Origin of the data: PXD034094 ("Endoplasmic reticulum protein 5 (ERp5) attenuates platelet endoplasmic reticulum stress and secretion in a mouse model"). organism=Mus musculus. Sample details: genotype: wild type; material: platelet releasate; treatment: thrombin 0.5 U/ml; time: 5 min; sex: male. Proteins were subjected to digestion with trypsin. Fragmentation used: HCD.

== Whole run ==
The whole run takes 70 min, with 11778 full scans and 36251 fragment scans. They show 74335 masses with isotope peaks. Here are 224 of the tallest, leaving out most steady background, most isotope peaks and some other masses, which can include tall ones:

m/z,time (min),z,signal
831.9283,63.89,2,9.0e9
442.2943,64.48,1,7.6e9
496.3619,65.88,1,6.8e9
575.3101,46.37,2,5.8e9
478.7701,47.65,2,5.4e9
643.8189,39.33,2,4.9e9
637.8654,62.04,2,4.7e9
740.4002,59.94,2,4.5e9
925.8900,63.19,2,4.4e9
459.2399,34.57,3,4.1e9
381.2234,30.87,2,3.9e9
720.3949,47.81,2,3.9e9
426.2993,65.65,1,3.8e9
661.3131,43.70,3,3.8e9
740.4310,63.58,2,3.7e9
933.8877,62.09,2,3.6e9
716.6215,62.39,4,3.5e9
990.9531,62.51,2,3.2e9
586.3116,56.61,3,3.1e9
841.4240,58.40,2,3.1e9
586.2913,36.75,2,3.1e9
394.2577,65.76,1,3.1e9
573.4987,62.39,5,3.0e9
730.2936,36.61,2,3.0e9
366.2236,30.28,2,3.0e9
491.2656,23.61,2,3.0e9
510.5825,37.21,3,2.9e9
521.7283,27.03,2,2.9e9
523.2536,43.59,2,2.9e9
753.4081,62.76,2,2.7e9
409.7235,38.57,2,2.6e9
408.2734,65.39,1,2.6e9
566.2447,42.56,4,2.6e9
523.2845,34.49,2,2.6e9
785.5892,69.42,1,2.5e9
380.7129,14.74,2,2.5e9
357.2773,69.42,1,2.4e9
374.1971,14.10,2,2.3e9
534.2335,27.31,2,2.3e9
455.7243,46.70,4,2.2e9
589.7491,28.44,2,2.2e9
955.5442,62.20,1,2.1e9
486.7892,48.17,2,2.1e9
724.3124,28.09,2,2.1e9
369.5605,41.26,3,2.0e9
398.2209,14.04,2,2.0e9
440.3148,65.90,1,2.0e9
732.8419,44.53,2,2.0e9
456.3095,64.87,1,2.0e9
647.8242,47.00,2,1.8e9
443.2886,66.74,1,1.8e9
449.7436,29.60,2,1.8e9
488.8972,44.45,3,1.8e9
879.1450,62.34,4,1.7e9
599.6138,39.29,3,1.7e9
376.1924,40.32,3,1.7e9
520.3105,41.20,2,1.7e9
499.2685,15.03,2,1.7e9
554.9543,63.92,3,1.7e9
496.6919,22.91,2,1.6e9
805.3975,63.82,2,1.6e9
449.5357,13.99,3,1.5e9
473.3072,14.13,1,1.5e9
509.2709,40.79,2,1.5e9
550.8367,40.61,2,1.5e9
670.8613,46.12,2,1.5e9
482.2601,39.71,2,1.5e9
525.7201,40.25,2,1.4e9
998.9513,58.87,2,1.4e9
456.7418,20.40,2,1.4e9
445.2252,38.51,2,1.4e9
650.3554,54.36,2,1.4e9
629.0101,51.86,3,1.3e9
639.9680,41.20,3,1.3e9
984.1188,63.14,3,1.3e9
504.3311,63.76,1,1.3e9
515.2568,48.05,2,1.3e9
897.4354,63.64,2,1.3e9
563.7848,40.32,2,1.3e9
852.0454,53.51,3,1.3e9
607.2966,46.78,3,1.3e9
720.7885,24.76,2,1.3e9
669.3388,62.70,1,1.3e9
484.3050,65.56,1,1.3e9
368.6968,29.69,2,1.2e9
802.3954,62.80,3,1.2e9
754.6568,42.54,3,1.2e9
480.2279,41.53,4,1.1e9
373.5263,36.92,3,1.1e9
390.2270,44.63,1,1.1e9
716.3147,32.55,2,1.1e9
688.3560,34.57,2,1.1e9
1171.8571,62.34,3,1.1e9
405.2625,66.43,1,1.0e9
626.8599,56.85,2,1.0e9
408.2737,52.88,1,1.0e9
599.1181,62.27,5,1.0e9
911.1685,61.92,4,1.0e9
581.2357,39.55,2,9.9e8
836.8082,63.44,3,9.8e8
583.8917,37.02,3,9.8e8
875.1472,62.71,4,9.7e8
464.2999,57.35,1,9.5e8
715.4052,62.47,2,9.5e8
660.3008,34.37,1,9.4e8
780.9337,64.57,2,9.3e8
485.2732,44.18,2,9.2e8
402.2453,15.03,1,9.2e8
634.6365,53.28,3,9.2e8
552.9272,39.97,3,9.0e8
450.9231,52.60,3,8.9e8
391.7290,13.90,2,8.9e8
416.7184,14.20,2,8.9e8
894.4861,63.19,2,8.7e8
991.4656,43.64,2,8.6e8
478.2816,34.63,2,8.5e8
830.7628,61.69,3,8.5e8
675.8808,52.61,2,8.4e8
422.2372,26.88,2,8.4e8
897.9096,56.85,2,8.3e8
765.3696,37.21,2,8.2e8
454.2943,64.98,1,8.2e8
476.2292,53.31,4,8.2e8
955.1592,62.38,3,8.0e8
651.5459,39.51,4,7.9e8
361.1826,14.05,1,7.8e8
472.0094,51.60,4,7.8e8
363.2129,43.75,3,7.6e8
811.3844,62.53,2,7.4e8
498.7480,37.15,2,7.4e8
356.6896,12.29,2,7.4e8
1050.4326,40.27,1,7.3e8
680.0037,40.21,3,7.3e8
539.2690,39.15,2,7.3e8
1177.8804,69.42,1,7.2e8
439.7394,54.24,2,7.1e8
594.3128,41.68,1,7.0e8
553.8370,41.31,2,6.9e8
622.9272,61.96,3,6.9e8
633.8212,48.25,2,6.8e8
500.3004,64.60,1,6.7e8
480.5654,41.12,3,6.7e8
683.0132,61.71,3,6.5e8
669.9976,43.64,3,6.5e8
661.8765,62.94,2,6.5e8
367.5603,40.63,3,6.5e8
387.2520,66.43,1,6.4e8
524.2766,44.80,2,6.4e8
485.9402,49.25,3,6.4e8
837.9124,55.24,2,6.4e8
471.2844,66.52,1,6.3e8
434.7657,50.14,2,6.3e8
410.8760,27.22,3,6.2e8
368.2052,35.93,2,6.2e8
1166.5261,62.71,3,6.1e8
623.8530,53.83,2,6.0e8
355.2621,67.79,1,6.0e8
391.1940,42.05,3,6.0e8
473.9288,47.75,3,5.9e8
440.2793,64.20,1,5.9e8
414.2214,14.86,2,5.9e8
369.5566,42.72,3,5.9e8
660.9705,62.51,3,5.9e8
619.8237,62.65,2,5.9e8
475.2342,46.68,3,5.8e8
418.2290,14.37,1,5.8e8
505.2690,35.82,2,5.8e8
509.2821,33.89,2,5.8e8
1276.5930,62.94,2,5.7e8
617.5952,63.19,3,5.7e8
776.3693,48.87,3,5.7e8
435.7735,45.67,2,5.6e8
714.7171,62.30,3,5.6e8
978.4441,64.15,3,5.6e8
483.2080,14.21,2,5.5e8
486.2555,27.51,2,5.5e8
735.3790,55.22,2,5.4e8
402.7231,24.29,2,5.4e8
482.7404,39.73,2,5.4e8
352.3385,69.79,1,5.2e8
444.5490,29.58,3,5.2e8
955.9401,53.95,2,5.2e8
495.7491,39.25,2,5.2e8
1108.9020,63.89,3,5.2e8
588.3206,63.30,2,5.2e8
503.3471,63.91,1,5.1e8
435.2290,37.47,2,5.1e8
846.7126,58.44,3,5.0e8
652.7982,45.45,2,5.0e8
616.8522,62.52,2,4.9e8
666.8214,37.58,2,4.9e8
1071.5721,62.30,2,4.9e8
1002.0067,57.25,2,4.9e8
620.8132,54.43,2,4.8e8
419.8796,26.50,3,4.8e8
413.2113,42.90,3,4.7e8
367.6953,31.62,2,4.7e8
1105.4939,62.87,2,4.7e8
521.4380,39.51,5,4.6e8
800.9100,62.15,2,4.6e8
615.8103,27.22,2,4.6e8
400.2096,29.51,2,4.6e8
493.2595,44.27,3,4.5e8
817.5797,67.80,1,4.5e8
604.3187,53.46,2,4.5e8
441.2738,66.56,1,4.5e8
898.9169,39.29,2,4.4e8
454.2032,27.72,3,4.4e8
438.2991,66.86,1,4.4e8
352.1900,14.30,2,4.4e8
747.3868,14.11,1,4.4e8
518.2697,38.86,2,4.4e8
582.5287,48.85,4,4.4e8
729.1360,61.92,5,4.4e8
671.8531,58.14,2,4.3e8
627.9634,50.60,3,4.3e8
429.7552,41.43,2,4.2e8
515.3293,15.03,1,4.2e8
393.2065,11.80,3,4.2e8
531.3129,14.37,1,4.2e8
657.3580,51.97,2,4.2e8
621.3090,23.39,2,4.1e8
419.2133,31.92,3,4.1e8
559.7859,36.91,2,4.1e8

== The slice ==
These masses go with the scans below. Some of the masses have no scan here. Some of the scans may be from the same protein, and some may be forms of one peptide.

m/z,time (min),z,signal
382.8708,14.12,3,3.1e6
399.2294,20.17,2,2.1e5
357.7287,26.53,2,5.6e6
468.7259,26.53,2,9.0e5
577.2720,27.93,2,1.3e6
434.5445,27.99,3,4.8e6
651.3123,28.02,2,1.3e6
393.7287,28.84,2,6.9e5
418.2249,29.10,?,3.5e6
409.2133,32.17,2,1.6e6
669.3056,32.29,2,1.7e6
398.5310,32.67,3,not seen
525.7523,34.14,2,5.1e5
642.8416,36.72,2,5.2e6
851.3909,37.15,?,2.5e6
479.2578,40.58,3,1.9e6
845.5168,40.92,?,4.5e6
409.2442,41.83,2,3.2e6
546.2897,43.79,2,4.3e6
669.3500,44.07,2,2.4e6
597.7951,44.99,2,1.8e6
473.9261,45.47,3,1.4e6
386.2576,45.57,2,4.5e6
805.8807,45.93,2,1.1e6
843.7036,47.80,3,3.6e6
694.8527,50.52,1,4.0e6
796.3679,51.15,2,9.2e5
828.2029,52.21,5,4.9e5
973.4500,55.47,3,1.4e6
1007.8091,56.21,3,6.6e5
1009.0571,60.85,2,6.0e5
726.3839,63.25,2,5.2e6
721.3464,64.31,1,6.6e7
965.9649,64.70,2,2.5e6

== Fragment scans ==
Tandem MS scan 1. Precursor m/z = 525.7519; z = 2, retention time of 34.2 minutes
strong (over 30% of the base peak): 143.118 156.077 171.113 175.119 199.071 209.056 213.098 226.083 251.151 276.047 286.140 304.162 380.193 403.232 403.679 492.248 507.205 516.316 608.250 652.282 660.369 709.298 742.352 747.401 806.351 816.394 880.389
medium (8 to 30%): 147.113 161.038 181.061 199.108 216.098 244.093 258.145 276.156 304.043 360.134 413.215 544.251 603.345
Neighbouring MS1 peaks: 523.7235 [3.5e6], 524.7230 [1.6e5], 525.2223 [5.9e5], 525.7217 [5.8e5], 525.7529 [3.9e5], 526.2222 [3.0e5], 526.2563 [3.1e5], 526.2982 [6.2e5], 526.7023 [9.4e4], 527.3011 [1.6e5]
Labelled peaks:
  147.113 y1 +K
  492.248 y4 +PTM[+15.9949]
  652.282 y5 +C[+57.0215]
  880.389 y7 +DI
  171.113 b2 +AV
  286.140 b3 +D
  816.394 y7-CH4SO
  143.118 a2
  258.145 a3
Suggested sequence: AVDIC[+57.0215]PTM[+15.9949]K, 99%

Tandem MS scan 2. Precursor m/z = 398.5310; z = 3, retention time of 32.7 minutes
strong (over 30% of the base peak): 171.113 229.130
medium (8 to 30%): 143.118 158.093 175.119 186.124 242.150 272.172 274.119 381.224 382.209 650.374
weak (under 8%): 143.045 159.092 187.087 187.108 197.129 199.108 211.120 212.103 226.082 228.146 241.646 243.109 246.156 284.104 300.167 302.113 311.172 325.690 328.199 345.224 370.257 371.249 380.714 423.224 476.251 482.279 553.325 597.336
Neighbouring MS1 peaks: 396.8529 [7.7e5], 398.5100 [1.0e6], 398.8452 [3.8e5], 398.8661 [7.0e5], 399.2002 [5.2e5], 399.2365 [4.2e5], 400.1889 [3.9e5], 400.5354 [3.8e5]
Labelled peaks:
  175.119 y1 +R
  246.156 y2 +A
  345.224 y3 +V
  482.279 y4 +H
  241.646 y4^2+
  553.325 y5 +A
  650.374 y6 +P
  325.690 y6^2+
  302.113 b2 +DW
  158.093 y1-NH3
  228.146 y2-H2O
  229.130 y2-NH3
  328.199 y3-NH3
  284.104 b2-H2O
  274.119 a2
  143.118 int. VA-CO
  171.113 int. VA
  243.109 int. NQ
  159.092 W immonium
Suggested sequence: DWNQPAHVAR, 99%

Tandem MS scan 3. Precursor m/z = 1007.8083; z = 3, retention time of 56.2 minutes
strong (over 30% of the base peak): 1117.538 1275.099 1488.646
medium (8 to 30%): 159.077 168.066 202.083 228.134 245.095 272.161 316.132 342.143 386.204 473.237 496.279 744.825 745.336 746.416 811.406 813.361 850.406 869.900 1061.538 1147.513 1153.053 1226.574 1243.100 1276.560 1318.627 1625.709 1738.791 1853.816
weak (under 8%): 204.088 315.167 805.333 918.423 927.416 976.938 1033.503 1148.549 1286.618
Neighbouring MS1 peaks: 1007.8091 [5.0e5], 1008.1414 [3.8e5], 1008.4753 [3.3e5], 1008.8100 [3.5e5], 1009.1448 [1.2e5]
Labelled peaks:
  805.333 y6
  918.423 y7 +L
  1147.513 y9 +TQ
  1488.646 y12 +PED
  744.825 y12^2+
  1625.709 y13 +H
  813.361 y13^2+
  1738.791 y14 +I
  869.900 y14^2+
  1853.816 y15 +D
  927.416 y15^2+
  976.938 y16^2+ +V
  1117.538 y19^2+ +PAL
  1153.053 y20^2+ +A
  1226.574 y21^2+ +M[+15.9949]
  1275.099 y22^2+ +P
  1318.627 y23^2+ +S
  159.077 b2 +SA
  272.161 b3 +I
  386.204 b4 +N
  473.237 b5 +S
  1243.100 y22-CH4SO^2+
  1286.618 y23-CH4SO^2+
  202.083 int. NS
  228.134 int. IN
  245.095 int. PM[+15.9949]
  315.167 int. INS
  316.132 int. PM[+15.9949]A
  496.279 int. PALVD
Suggested sequence: SAINSPM[+15.9949]APALVDIHPEDTQLEENEER, 99%

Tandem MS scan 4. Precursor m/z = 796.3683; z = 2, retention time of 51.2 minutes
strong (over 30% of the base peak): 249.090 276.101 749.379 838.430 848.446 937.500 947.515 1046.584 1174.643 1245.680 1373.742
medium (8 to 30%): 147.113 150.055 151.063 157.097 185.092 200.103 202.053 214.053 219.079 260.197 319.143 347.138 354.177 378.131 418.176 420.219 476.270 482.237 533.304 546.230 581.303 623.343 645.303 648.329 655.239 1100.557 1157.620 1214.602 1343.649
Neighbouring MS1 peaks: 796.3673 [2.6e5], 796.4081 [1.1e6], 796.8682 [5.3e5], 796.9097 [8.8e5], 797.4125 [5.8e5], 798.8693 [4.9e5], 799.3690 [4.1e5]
Labelled peaks:
  147.113 y1 +K
  260.197 y2 +I
  476.270 y4 +SE
  623.343 y5 +F
  838.430 y7 +SQ
  937.500 y8 +V
  1100.557 y9 +Y
  1214.602 y10 +N
  1343.649 y11 +E
  249.090 b2 +TM[+15.9949]
  378.131 b3 +E
  655.239 b5 +NY
  185.092 b2-CH4SO
Suggested sequence: TM[+15.9949]ENYVSQFSEIK, 99%
Likely interfering peptide: AM[+15.9949]GAAQVVVTDLSASR (2+), giving b2 219.079, b3 276.101, b4 347.138, b5 418.176, y4 420.219, y5 533.304, b6 546.230, b7 645.303, y6 648.329, y7 749.379, y8 848.446, y9 947.515, y10 1046.584, y11 1174.643, y12 1245.680, y14 1373.742

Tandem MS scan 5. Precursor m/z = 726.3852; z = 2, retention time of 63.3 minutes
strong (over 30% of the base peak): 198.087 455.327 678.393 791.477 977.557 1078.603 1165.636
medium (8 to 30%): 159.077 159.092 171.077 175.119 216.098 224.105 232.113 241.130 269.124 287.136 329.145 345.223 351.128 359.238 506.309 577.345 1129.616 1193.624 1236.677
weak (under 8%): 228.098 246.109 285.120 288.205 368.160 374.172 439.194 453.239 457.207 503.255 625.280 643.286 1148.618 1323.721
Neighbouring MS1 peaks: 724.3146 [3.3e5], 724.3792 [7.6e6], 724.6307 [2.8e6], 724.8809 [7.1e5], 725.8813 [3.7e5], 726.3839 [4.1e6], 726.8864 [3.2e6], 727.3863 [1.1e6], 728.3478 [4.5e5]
Labelled peaks:
  175.119 y1 +R
  288.205 y2 +L
  359.238 y3 +A
  506.309 y4 +F
  577.345 y5 +A
  678.393 y6 +T
  791.477 y7 +L
  977.557 y8 +W
  1078.603 y9 +T
  1165.636 y10 +S
  1236.677 y11 +A
  1323.721 y12 +S
  216.098 b3 +GAS
  287.136 b4 +A
  374.172 b5 +S
  1148.618 y10-NH3
  198.087 b3-H2O
  269.124 b4-H2O
  457.207 b6-H2O
  643.286 b7-H2O
  159.077 int. AS
  228.098 int. SAS-H2O
  246.109 int. SAS
  159.092 W immonium
Suggested sequence: GASASTWLTAFALR, 99%

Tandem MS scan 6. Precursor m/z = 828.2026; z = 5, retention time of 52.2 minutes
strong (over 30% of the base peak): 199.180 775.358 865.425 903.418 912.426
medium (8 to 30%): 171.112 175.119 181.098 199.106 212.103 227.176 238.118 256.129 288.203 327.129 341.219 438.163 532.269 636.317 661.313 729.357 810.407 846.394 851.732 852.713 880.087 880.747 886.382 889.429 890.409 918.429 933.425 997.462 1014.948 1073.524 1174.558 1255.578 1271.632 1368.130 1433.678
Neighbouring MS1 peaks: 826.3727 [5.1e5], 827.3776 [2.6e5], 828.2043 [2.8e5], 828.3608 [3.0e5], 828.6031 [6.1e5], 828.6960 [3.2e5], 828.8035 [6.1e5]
Labelled peaks:
  175.119 y1 +R
  288.203 y2 +L
  532.269 y4 +ED
  661.313 y5 +E
  775.358 y6 +N
  846.394 y7 +A
  903.418 y8 +G
  1073.524 y10 +GI
  1174.558 y11 +T
  1271.632 y12 +P
  636.317 y12^2+
  227.176 b2 +II
  851.732 b24^3+
  889.429 b25^3+ +I
  918.429 b26^3+ +S
  1433.678 b27^2+ +L
  886.382 y8-NH3
  1368.130 b26-H2O^2+
  199.180 a2
  171.112 int. AV
  181.098 int. PT-H2O
  199.106 int. PT
  238.118 int. PTG-H2O
  256.129 int. PTG
Suggested sequence: IIAC[+57.0215]ASYKPSKEESTSGSSHAVM[+15.9949]DISLPTGIGANEEDLR, 90%

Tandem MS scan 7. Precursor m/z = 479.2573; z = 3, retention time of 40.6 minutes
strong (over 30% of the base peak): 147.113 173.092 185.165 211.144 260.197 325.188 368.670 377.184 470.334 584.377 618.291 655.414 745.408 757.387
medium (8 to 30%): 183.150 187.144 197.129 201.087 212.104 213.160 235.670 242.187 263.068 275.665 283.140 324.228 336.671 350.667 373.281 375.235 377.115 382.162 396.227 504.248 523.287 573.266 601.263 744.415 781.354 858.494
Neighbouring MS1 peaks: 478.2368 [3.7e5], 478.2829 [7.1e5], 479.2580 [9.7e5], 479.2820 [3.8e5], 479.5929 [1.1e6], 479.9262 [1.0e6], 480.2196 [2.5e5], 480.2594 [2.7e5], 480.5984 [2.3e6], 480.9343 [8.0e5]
Labelled peaks:
  147.113 y1 +K
  260.197 y2 +I
  373.281 y3 +I
  187.144 y3^2+
  470.334 y4 +P
  235.670 y4^2+
  584.377 y5 +N
  655.414 y6 +A
  242.187 b2 +LK
  504.248 b4 +DM[+15.9949]
  618.291 b5 +N
  781.354 b6 +Y
  601.263 b5-NH3
  183.150 int. PI-CO
  211.144 int. PI
  212.104 int. NP
  263.068 int. DM[+15.9949]
  283.140 int. ANP
  324.228 int. PII
  325.188 int. NPI
  377.115 int. DM[+15.9949]N
  396.227 int. ANPI
Suggested sequence: LKDM[+15.9949]NYANPIIK, 99%

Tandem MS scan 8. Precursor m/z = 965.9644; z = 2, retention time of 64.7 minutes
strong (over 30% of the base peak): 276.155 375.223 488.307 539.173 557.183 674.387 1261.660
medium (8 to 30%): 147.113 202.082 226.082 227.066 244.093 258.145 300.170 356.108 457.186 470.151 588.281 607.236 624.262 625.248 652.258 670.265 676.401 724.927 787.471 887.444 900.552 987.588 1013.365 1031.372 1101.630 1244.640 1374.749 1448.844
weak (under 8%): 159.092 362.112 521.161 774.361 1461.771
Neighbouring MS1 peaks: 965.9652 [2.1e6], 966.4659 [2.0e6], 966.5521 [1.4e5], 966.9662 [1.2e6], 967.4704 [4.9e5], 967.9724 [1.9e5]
Labelled peaks:
  147.113 y1 +K
  276.155 y2 +E
  375.223 y3 +V
  488.307 y4 +L
  674.387 y5 +W
  787.471 y6 +L
  900.552 y7 +L
  987.588 y8 +S
  1101.630 y9 +N
  1261.660 y10 +C[+57.0215]
  1374.749 y11 +I
  1461.771 y12 +S
  227.066 b2 +[-17.0265]-QD
  356.108 b3 +E
  470.151 b4 +N
  557.183 b5 +S
  670.265 b6 +I
  1031.372 b9 +C[+57.0215]NS
  258.145 y2-H2O
  1244.640 y10-NH3
  539.173 b5-H2O
  652.258 b6-H2O
  1013.365 b9-H2O
  202.082 int. NS
  226.082 int. EN-H2O
  244.093 int. EN
  300.170 int. LW
  362.112 int. C[+57.0215]NS
  159.092 W immonium
Suggested sequence: [-17.0265]-QDENSIC[+57.0215]NSLLWLVEK, 99%

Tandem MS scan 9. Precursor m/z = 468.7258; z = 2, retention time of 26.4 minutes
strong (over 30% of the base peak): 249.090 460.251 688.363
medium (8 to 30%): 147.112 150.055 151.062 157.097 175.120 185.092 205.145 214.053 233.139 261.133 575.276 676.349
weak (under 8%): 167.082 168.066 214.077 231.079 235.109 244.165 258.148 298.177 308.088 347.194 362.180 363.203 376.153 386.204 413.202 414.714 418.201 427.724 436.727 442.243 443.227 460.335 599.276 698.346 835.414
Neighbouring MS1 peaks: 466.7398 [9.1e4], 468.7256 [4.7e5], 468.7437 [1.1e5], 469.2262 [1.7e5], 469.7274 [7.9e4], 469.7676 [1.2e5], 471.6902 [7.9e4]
Labelled peaks:
  175.120 y1 +R
  363.203 y3 +TS
  460.251 y4 +P
  575.276 y5 +D
  688.363 y6 +I
  835.414 y7 +M[+15.9949]
  418.201 y7^2+
  249.090 b2 +TM[+15.9949]
  362.180 b3 +I
  442.243 y4-H2O
  443.227 y4-NH3
  386.204 y7-CH4SO^2+
  185.092 b2-CH4SO
  231.079 b2-H2O
  298.177 b3-CH4SO
  413.202 b4-CH4SO
  436.727 precursor-CH4SO^2+
  376.153 int. M[+15.9949]ID
Suggested sequence: TM[+15.9949]IDPTSR, 99%

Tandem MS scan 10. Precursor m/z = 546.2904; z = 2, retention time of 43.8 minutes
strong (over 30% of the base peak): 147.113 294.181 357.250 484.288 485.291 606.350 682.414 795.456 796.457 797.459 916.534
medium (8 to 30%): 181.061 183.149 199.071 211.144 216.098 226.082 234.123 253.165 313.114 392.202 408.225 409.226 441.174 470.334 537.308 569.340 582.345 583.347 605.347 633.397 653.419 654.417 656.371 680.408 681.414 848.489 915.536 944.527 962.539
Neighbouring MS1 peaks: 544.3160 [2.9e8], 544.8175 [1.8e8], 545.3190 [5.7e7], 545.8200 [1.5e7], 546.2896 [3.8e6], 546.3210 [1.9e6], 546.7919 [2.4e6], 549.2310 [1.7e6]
Labelled peaks:
  147.113 y1 +K
  357.250 y3 +PI
  470.334 y4 +L
  633.397 y5 +Y
  848.489 y7 +SQ
  962.539 y8 +N
  944.527 y8-H2O
  226.082 b2-H2O
  313.114 b3-H2O
  441.174 b4-H2O
  216.098 a2
Suggested sequence: ENSQYLPIK, 99%

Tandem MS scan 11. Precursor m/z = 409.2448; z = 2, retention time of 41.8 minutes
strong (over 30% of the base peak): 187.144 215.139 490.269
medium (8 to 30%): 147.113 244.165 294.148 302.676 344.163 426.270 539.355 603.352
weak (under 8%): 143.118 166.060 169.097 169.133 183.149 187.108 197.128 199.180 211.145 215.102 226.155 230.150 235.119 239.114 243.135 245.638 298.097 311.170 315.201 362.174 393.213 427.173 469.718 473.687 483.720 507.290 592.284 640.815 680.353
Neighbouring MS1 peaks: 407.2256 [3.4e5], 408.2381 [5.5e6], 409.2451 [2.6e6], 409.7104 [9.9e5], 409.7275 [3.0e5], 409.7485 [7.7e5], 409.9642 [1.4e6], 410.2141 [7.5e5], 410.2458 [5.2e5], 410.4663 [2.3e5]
Labelled peaks:
  147.113 y1 +K
  294.148 y2 +M[+15.9949]
  393.213 y3 +V
  490.269 y4 +P
  245.638 y4^2+
  603.352 y5 +L
  215.139 b2 +TL
  230.150 y2-CH4SO
  426.270 y4-CH4SO
  539.355 y5-CH4SO
  197.128 b2-H2O
  187.144 a2
  183.149 int. LP-CO
  211.145 int. LP
  344.163 int. PVM[+15.9949]
Suggested sequence: TLLPVM[+15.9949]K, 98%

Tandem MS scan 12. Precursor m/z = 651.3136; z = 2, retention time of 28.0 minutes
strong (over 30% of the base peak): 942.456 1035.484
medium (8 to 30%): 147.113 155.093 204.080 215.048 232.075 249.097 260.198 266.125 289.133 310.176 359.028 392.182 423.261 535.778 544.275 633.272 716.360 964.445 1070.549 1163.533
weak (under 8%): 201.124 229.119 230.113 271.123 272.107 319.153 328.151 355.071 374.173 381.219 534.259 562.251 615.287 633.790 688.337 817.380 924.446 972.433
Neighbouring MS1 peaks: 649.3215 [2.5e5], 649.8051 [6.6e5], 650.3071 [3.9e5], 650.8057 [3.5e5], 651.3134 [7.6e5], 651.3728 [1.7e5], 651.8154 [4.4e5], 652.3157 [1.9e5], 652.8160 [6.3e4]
Labelled peaks:
  147.113 y1 +K
  310.176 y2 +Y
  544.275 y4 +YA
  716.360 y6 +TA
  942.456 y8 +PE
  1070.549 y9 +K
  535.778 y9^2+
  232.075 b2 +AC[+57.0215]
  924.446 y8-H2O
  204.080 a2
  289.133 int. C[+57.0215]K
  328.151 int. PET
  562.251 int. PETAY
Suggested sequence: AC[+57.0215]KPETAYAYK, 99%

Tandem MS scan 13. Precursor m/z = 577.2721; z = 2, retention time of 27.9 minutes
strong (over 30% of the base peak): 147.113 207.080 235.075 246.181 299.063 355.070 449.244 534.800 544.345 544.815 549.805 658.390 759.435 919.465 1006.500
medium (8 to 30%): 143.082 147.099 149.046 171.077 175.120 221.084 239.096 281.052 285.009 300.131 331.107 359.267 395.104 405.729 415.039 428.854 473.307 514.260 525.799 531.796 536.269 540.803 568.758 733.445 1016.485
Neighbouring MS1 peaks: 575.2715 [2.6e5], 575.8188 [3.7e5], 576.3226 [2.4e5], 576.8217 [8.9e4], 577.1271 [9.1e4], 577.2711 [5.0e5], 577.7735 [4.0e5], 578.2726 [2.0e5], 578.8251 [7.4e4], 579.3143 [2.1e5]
Labelled peaks:
  147.113 y1 +K
  246.181 y2 +V
  359.267 y3 +L
  473.307 y4 +N
  544.345 y5 +A
  658.390 y6 +N
  759.435 y7 +T
  919.465 y8 +C[+57.0215]
  1006.500 y9 +S
  235.075 b2 +M[+15.9949]S
  395.104 b3 +C[+57.0215]
  171.077 b2-CH4SO
  331.107 b3-CH4SO
  207.080 a2
  568.758 precursor-NH3^2+
  300.131 int. NAN
Suggested sequence: M[+15.9949]SC[+57.0215]TNANLVK, 99%

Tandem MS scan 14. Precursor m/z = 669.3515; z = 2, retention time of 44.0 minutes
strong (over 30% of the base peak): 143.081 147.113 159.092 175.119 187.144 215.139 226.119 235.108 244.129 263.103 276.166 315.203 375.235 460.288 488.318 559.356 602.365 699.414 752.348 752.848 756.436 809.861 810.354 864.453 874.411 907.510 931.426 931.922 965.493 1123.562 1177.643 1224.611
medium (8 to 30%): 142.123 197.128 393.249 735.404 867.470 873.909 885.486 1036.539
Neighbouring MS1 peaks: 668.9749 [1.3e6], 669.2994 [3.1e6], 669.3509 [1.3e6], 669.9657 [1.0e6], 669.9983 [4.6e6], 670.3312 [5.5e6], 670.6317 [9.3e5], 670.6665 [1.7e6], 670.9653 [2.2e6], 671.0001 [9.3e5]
Labelled peaks:
  147.113 y1 +K
  393.249 y3 +FV
  735.404 y6 +ENV
  864.453 y7 +E
  965.493 y8 +T
  1036.539 y9 +A
  1123.562 y10 +S
  1224.611 y11 +T
  215.139 b2 +IT
  197.128 b2-H2O
  187.144 a2
Suggested sequence: ITSATEENVFVK, 99%
Likely interfering peptide: DFASC[+57.0215]HLAQAPNHVVVSR (3+), giving y1 175.119, b2 263.103, y4 460.288, y5 559.356, y8 907.510, y11 1177.643

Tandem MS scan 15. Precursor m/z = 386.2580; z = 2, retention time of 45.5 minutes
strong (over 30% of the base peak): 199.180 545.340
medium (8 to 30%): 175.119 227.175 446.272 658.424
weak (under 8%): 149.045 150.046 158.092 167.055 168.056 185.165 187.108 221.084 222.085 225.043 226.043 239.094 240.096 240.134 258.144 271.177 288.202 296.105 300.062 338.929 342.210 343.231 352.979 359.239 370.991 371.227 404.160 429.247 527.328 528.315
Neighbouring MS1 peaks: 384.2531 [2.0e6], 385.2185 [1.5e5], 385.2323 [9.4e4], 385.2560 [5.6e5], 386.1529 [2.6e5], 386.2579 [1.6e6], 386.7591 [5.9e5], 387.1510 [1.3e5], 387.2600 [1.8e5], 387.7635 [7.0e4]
Labelled peaks:
  175.119 y1 +R
  288.202 y2 +L
  359.239 y3 +A
  446.272 y4 +S
  545.340 y5 +V
  658.424 y6 +I
  227.175 b2 +LI
  158.092 y1-NH3
  271.177 y2-NH3
  342.210 y3-NH3
  429.247 y4-NH3
  527.328 y5-H2O
  528.315 y5-NH3
  199.180 a2
  187.108 int. VS
  240.134 int. VSA-H2O
  258.144 int. VSA
  371.227 int. IVSA
Suggested sequence: LIVSALR, 99%

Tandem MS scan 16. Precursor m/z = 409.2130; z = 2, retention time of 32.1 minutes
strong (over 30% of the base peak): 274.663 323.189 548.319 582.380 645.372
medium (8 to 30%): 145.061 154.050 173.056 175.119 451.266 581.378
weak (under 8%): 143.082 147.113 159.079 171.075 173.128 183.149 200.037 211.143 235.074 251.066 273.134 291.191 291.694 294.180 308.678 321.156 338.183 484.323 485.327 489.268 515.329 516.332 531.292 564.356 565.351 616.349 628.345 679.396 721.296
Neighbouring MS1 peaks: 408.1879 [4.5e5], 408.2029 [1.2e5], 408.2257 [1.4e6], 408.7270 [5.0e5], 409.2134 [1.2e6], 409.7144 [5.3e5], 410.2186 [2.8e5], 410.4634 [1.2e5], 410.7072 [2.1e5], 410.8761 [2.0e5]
Labelled peaks:
  175.119 y1 +R
  338.183 y2 +Y
  451.266 y3 +I
  548.319 y4 +P
  274.663 y4^2+
  645.372 y5 +P
  323.189 y5^2+
  173.056 b2 +GD
  321.156 y2-NH3
  531.292 y4-NH3
  628.345 y5-NH3
  145.061 a2
  183.149 int. PI-CO
  211.143 int. PI
Suggested sequence: GDPPIYR, 98%

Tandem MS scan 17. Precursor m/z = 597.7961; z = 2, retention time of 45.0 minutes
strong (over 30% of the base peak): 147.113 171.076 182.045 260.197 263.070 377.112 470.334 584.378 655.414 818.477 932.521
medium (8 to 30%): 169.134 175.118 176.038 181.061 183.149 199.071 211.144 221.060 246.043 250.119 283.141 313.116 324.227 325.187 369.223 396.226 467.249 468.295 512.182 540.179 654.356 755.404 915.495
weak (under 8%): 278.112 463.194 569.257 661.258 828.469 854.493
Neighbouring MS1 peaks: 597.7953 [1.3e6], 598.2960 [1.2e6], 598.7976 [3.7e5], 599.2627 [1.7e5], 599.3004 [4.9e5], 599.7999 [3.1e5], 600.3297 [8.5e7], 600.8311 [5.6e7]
Compared with scan 7, the neutral mass is about 241.17 Da lighter. Recurring here: scan 7's y1, y2, y4, y5 and y6. Moved by the same mass: scan 7's b4 to 263.070 (b2 here), b5 to 377.112 (b3 here), b6 to 540.179 (b4 here).
Labelled peaks:
  147.113 y1 +K
  260.197 y2 +I
  470.334 y4 +PI
  584.378 y5 +N
  655.414 y6 +A
  818.477 y7 +Y
  932.521 y8 +N
  263.070 b2 +DM[+15.9949]
  377.112 b3 +N
  540.179 b4 +Y
  915.495 y8-NH3
  199.071 b2-CH4SO
  313.116 b3-CH4SO
  661.258 b6-CH4SO
  512.182 a4
  183.149 int. PI-CO
  211.144 int. PI
  250.119 int. NY-CO
  278.112 int. NY
  283.141 int. ANP
  324.227 int. PII
  325.187 int. NPI
  396.226 int. ANPI
  463.194 int. NYAN
Suggested sequence: DM[+15.9949]NYANPIIK, 99%

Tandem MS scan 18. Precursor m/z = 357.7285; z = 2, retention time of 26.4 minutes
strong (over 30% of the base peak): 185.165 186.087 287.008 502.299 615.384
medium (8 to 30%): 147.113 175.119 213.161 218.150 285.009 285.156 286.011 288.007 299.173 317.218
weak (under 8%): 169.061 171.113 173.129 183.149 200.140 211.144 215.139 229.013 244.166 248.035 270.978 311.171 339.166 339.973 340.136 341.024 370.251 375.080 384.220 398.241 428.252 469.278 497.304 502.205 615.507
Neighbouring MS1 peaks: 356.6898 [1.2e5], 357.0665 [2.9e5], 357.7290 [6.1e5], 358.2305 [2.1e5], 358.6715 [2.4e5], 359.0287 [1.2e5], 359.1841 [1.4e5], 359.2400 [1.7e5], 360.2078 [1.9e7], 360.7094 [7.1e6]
Labelled peaks:
  147.113 y1 +K
  218.150 y2 +A
  317.218 y3 +V
  502.299 y5 +GQ
  615.384 y6 +L
  213.161 b2 +VL
  398.241 b4 +GQ
  497.304 b5 +V
  200.140 y2-H2O
  428.252 y4-NH3
  185.165 a2
  171.113 int. LG
  186.087 int. GQ
  285.156 int. GQV
  299.173 int. LGQ
Suggested sequence: VLGQVAK, 90%

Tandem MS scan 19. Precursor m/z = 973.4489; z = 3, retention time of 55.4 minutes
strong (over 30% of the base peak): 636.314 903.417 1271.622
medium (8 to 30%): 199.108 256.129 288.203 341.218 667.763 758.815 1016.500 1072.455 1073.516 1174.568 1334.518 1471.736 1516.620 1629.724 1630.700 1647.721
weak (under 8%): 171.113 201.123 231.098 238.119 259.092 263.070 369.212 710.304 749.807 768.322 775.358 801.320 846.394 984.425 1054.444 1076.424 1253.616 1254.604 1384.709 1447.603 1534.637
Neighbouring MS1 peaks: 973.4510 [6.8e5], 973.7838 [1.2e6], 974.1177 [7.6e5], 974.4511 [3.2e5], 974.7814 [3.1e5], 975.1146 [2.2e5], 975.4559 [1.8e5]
Compared with scan 6, this peptide measures about 1218.65 Da lighter. The peaks in common include scan 6's y2, y6, y7, y8, y10, y11, y12 and y12^2+.
Labelled peaks:
  288.203 y2 +LR
  775.358 y6
  846.394 y7 +A
  903.417 y8 +G
  1016.500 y9 +I
  1073.516 y10 +G
  1174.568 y11 +T
  1271.622 y12 +P
  636.314 y12^2+
  1384.709 y13 +L
  1471.736 y14 +S
  259.092 b2 +EE
  1072.455 b11
  1334.518 b13 +M[+15.9949]D
  667.763 b13^2+
  1447.603 b14 +I
  1534.637 b15 +S
  1647.721 b16 +L
  1253.616 y12-H2O
  1254.604 y12-NH3
  1054.444 b11-H2O
  1516.620 b15-H2O
  758.815 b15-H2O^2+
  231.098 a2
  171.113 int. AV
  199.108 int. PT
  201.123 int. IS
  238.119 int. PTG-H2O
  256.129 int. PTG
  263.070 int. M[+15.9949]D
  369.212 int. LPTG
Suggested sequence: EESTSGSSHAVM[+15.9949]DISLPTGIGANEEDLR, 90%

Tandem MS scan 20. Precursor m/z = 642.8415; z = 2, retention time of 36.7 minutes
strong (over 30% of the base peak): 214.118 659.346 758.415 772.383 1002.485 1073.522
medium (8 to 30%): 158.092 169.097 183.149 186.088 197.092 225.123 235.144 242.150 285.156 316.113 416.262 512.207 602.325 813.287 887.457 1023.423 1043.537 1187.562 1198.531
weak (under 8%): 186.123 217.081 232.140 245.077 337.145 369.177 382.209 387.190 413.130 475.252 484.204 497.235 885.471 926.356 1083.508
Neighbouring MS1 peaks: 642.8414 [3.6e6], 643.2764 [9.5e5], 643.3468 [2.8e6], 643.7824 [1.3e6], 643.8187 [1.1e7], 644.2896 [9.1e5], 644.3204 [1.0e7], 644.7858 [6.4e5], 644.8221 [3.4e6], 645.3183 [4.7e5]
Labelled peaks:
  475.252 y4
  772.383 y7 +PAE
  885.471 y8 +L
  1043.537 y10 +GT
  242.150 b2 +LQ
  387.190 y3-NH3
  225.123 b2-NH3
  382.209 b4-H2O
Suggested sequence: LQGTLPAEAQEK, 90%
Likely interfering peptide: VNADEVGGEALGR (2+), giving b2 214.118, y2 232.140, b3 285.156, y4 416.262, y6 602.325, y7 659.346, y8 758.415, y9 887.457, y10 1002.485, y11 1073.522, y12 1187.562

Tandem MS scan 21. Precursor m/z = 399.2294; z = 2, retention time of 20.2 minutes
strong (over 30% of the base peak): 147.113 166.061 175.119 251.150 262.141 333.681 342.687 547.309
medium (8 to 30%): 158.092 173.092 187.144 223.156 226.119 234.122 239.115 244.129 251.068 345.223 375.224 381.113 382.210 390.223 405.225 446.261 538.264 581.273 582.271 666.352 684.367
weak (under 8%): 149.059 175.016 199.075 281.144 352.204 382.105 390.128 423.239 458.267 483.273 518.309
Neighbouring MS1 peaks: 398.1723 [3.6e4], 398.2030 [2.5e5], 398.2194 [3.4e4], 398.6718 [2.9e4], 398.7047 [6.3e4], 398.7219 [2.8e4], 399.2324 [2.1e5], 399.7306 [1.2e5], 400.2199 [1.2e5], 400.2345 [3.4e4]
Labelled peaks:
  147.113 y1 +K
  262.141 y2 +D
  375.224 y3 +L
  446.261 y4 +A
  547.309 y5 +T
  684.367 y6 +H
  342.687 y6^2+
  251.150 b2 +IH
  423.239 b4 +TA
  244.129 y2-H2O
  666.352 y6-H2O
  333.681 y6-H2O^2+
  405.225 b4-H2O
  518.309 b5-H2O
  223.156 a2
  390.223 precursor-H2O^2+
  173.092 int. TA
  239.115 int. HT
Suggested sequence: IHTALDK, 99%

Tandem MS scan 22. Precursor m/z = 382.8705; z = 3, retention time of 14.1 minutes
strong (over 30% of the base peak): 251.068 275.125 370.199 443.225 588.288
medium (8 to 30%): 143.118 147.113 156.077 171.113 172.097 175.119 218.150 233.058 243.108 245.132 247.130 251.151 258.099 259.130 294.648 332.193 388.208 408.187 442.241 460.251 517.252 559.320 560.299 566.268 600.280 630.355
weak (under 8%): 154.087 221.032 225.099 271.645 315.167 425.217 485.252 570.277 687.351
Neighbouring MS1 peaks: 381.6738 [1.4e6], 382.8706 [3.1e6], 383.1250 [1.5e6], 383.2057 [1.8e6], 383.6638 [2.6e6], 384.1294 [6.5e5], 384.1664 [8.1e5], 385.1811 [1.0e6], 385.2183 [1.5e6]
Labelled peaks:
  147.113 y1 +K
  218.150 y2 +A
  332.193 y3 +N
  460.251 y4 +Q
  559.320 y5 +V
  630.355 y6 +A
  275.125 b2 +HH
  388.208 b3 +L
  517.252 b4 +E
  259.130 b4^2+
  588.288 b5 +A
  294.648 b5^2+
  687.351 b6 +V
  315.167 y3-NH3
  442.241 y4-H2O
  443.225 y4-NH3
  370.199 b3-H2O
  570.277 b5-H2O
  247.130 a2
  143.118 int. AV-CO
  171.113 int. AV
  243.108 int. QN
  251.151 int. HL
Suggested sequence: HHLEAVQNAK, 99%

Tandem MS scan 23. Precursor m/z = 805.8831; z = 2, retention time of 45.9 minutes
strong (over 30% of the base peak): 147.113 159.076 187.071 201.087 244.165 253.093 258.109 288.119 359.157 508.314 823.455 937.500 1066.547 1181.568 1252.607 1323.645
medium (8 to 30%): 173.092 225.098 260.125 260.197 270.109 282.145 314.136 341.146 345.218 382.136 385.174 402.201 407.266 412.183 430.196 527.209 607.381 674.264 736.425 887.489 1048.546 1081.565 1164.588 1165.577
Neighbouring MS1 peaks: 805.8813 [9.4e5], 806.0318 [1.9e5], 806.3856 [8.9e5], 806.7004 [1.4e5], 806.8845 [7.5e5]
Labelled peaks:
  147.113 y1 +K
  260.197 y2 +I
  407.266 y3 +F
  508.314 y4 +T
  607.381 y5 +V
  736.425 y6 +E
  823.455 y7 +S
  937.500 y8 +N
  1066.547 y9 +E
  1181.568 y10 +D
  1252.607 y11 +A
  1323.645 y12 +A
  159.076 b2 +TG
  288.119 b3 +E
  359.157 b4 +A
  430.196 b5 +A
  674.264 b7 +DE
  270.109 b3-H2O
  341.146 b4-H2O
  412.183 b5-H2O
  527.209 b6-H2O
  260.125 a3
  402.201 a5
  173.092 int. EA-CO
  187.071 int. GE
  201.087 int. EA
  258.109 int. GEA
Suggested sequence: TGEAADENSEVTFIK, 99%

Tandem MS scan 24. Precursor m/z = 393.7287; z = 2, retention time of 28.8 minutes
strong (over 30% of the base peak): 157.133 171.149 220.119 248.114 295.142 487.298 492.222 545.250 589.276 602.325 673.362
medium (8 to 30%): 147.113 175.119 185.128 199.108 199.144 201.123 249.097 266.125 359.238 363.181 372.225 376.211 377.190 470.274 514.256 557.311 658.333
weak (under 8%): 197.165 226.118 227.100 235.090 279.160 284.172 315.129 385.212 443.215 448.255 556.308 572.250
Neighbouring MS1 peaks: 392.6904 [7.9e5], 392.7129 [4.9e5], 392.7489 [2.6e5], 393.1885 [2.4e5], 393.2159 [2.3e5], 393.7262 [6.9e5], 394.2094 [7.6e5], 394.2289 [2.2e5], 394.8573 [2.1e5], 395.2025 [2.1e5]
Labelled peaks:
  175.119 y1 +R
  359.238 y3 +AL
  487.298 y4 +Q
  602.325 y5 +D
  673.362 y6 +A
  185.128 b2 +LA
  470.274 y4-NH3
  157.133 a2
  385.212 precursor-NH3^2+
  315.129 int. ADQ
Suggested sequence: LADQALR, 99%

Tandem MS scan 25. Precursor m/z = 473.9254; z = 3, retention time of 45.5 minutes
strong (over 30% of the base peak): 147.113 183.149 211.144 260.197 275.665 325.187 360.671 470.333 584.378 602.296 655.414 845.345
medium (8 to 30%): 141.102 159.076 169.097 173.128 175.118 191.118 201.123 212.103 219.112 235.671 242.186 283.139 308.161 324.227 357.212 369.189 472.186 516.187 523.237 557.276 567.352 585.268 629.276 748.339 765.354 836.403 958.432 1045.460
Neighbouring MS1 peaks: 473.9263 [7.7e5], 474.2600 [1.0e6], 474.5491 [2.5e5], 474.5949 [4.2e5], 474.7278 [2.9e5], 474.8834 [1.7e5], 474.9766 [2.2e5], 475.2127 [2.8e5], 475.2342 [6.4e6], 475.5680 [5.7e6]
Against scan 7, this peptide measures about 16.00 Da lighter. Recurring here: that scan's b2, y1, y2, y4, y4^2+, y5 and y6. Moved by the same mass: scan 7's b5 to 602.296, b6 to 765.354.
Labelled peaks:
  147.113 y1 +K
  260.197 y2 +I
  470.333 y4 +PI
  235.671 y4^2+
  584.378 y5 +N
  655.414 y6 +A
  242.186 b2 +LK
  357.212 b3 +D
  602.296 b5 +MN
  765.354 b6 +Y
  836.403 b7 +A
  567.352 y5-NH3
  585.268 b5-NH3
  748.339 b6-NH3
  183.149 int. PI-CO
  211.144 int. PI
  212.103 int. NP
  283.139 int. ANP
  324.227 int. PII
  325.187 int. NPI
Suggested sequence: LKDMNYANPIIK, 99%

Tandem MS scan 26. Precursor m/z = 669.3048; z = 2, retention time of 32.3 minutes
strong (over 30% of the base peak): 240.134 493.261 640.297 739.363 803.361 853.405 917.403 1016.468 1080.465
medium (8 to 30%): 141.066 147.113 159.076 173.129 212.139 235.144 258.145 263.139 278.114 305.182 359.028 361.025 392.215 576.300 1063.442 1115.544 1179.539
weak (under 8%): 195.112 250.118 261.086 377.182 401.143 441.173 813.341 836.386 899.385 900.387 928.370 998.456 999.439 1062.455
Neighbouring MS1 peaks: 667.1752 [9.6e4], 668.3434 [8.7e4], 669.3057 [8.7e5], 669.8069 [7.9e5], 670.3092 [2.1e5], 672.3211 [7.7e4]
Labelled peaks:
  147.113 y1 +K
  305.182 y3 +GT
  392.215 y4 +S
  493.261 y5 +T
  640.297 y6 +M[+15.9949]
  803.361 y7 +Y
  917.403 y8 +N
  1080.465 y9 +Y
  1179.539 y10 +V
  159.076 b2 +GT
  258.145 b3 +V
  576.300 y6-CH4SO
  739.363 y7-CH4SO
  853.405 y8-CH4SO
  899.385 y8-H2O
  1016.468 y9-CH4SO
  1062.455 y9-H2O
  1063.442 y9-NH3
  1115.544 y10-CH4SO
  141.066 b2-H2O
  240.134 b3-H2O
  235.144 int. VY-CO
  250.118 int. YN-CO
  263.139 int. VY
  278.114 int. YN
  377.182 int. VYN
  900.387 y8-H2O isotope
Suggested sequence: GTVYNYM[+15.9949]TSGTK, 99%

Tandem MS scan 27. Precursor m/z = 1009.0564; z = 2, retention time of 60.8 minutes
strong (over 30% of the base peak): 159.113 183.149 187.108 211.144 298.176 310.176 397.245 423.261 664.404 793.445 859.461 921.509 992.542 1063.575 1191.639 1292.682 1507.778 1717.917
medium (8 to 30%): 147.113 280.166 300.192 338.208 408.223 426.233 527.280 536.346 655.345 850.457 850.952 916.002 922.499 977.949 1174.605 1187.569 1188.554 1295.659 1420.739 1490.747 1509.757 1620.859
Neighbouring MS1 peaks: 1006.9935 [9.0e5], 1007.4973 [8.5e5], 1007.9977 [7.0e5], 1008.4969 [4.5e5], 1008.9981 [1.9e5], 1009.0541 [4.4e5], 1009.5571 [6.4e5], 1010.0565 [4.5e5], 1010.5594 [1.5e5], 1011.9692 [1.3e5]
Labelled peaks:
  147.113 y1 +K
  310.176 y2 +Y
  423.261 y3 +L
  536.346 y4 +L
  664.404 y6 +GA
  793.445 y7 +E
  921.509 y8 +Q
  992.542 y9 +A
  1063.575 y10 +A
  1191.639 y11 +Q
  1292.682 y12 +T
  1420.739 y13 +Q
  1507.778 y14 +S
  1620.859 y15 +I
  1717.917 y16 +P
  859.461 y16^2+
  916.002 y17^2+ +L
  187.108 b2 +SV
  300.192 b3 +L
  397.245 b4 +P
  1174.605 y11-NH3
  1490.747 y14-NH3
  850.457 y16-H2O^2+
  850.952 y16-NH3^2+
  159.113 a2
  183.149 int. LP-CO
  211.144 int. LP
  280.166 int. PIS-H2O
  298.176 int. PIS
  426.233 int. PISQ
  527.280 int. PISQT
  655.345 int. PISQTQ
Suggested sequence: SVLPISQTQAAQEGALLYK, 90%

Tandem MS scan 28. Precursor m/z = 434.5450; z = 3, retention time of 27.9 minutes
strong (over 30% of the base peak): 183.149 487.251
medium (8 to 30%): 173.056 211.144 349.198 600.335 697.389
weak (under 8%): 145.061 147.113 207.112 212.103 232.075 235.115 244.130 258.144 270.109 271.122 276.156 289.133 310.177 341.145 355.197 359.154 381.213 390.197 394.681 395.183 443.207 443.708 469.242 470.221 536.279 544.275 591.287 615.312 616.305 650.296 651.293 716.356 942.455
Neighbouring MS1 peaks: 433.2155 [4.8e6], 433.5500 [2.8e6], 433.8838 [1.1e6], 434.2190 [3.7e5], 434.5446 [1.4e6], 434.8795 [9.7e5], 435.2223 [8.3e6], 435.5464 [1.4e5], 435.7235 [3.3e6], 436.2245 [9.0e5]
Same neutral mass as scan 12, at another charge and at about the same time. Shared peaks include that scan's b2, y1, y2, y4, y6 and y8.
Labelled peaks:
  147.113 y1 +K
  310.177 y2 +Y
  381.213 y3 +A
  544.275 y4 +Y
  615.312 y5 +A
  716.356 y6 +T
  942.455 y8 +PE
  232.075 b2 +AC[+57.0215]
Suggested sequence: AC[+57.0215]KPETAYAYK, 90%
Likely interfering peptide: GDPIPNEK (2+), giving b2 173.056, b3 270.109, y2 276.156, y3 390.197, y4 487.251, y5 600.335, y6 697.389

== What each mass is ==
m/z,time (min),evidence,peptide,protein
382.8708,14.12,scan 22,HHLEAVQNAK,Bin2
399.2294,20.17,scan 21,IHTALDK,C5
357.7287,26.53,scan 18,VLGQVAK,C5
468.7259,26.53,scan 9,TM[+15.9949]IDPTSR,Parvb
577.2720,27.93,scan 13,M[+15.9949]SC[+57.0215]TNANLVK,C5
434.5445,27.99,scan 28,AC[+57.0215]KPETAYAYK,C5
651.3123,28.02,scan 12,AC[+57.0215]KPETAYAYK,C5
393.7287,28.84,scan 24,LADQALR,Bin2 (or a close relative)
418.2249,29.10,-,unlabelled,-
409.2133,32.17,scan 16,GDPPIYR,C5
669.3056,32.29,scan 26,GTVYNYM[+15.9949]TSGTK,C5
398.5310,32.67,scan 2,DWNQPAHVAR,Epb42
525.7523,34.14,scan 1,AVDIC[+57.0215]PTM[+15.9949]K,C5
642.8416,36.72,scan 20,LQGTLPAEAQEK,C5
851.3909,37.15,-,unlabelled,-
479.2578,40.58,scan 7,LKDM[+15.9949]NYANPIIK,C5
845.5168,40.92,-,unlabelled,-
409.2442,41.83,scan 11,TLLPVM[+15.9949]K,C5
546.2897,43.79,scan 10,ENSQYLPIK,C5
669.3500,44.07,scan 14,ITSATEENVFVK,C5
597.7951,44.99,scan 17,DM[+15.9949]NYANPIIK,C5
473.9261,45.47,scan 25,LKDMNYANPIIK,C5
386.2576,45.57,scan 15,LIVSALR,C5 (or a close relative)
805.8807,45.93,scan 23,TGEAADENSEVTFIK,C5
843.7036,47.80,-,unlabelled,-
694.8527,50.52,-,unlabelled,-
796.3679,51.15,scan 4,TM[+15.9949]ENYVSQFSEIK,Bin2
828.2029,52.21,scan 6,IIAC[+57.0215]ASYKPSKEESTSGSSHAVM[+15.9949]DISLPTGIGANEEDLR,C5
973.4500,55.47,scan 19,EESTSGSSHAVM[+15.9949]DISLPTGIGANEEDLR,C5
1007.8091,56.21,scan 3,SAINSPM[+15.9949]APALVDIHPEDTQLEENEER,Parvb
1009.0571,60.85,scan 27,SVLPISQTQAAQEGALLYK,Epb42
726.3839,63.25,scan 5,GASASTWLTAFALR,C5
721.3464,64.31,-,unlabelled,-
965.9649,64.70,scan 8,[-17.0265]-QDENSIC[+57.0215]NSLLWLVEK,C5

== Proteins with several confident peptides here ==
- Scans 1, 5, 6, 7, 8, 10, 11, 12, 13, 14, 15, 16, 17, 18, 19, 20, 21, 23, 25, 26 and 28: 19 peptides of Complement C5 (C5, P06684). These scans cover residues 760-766, 847-858, 1075-1095, 1099-1114, 1124-1144, 1159-1174, 1211-1217, 1224-1230, 1265-1276, 1406-1444, 1556-1566, 1569-1580, 1591-1605 and 1607-1616 of its 1680 residues. 1 of the peptides could also come from a close relative.
- Scans 2 and 27: 2 peptides of Protein 4.2 (Epb42, P49222). These scans cover residues 204-213 and 226-244 of its 691 residues.
- Scans 3 and 9: 2 peptides of Beta-parvin (Parvb, Q9ES46). These scans cover residues 48-82 of its 365 residues.
- Scans 4, 22 and 24: 3 peptides of Bridging integrator 2 (Bin2, D3Z6Q9). These scans cover residues 117-136 and 154-163 of its 489 residues. 1 of the peptides could also come from a close relative.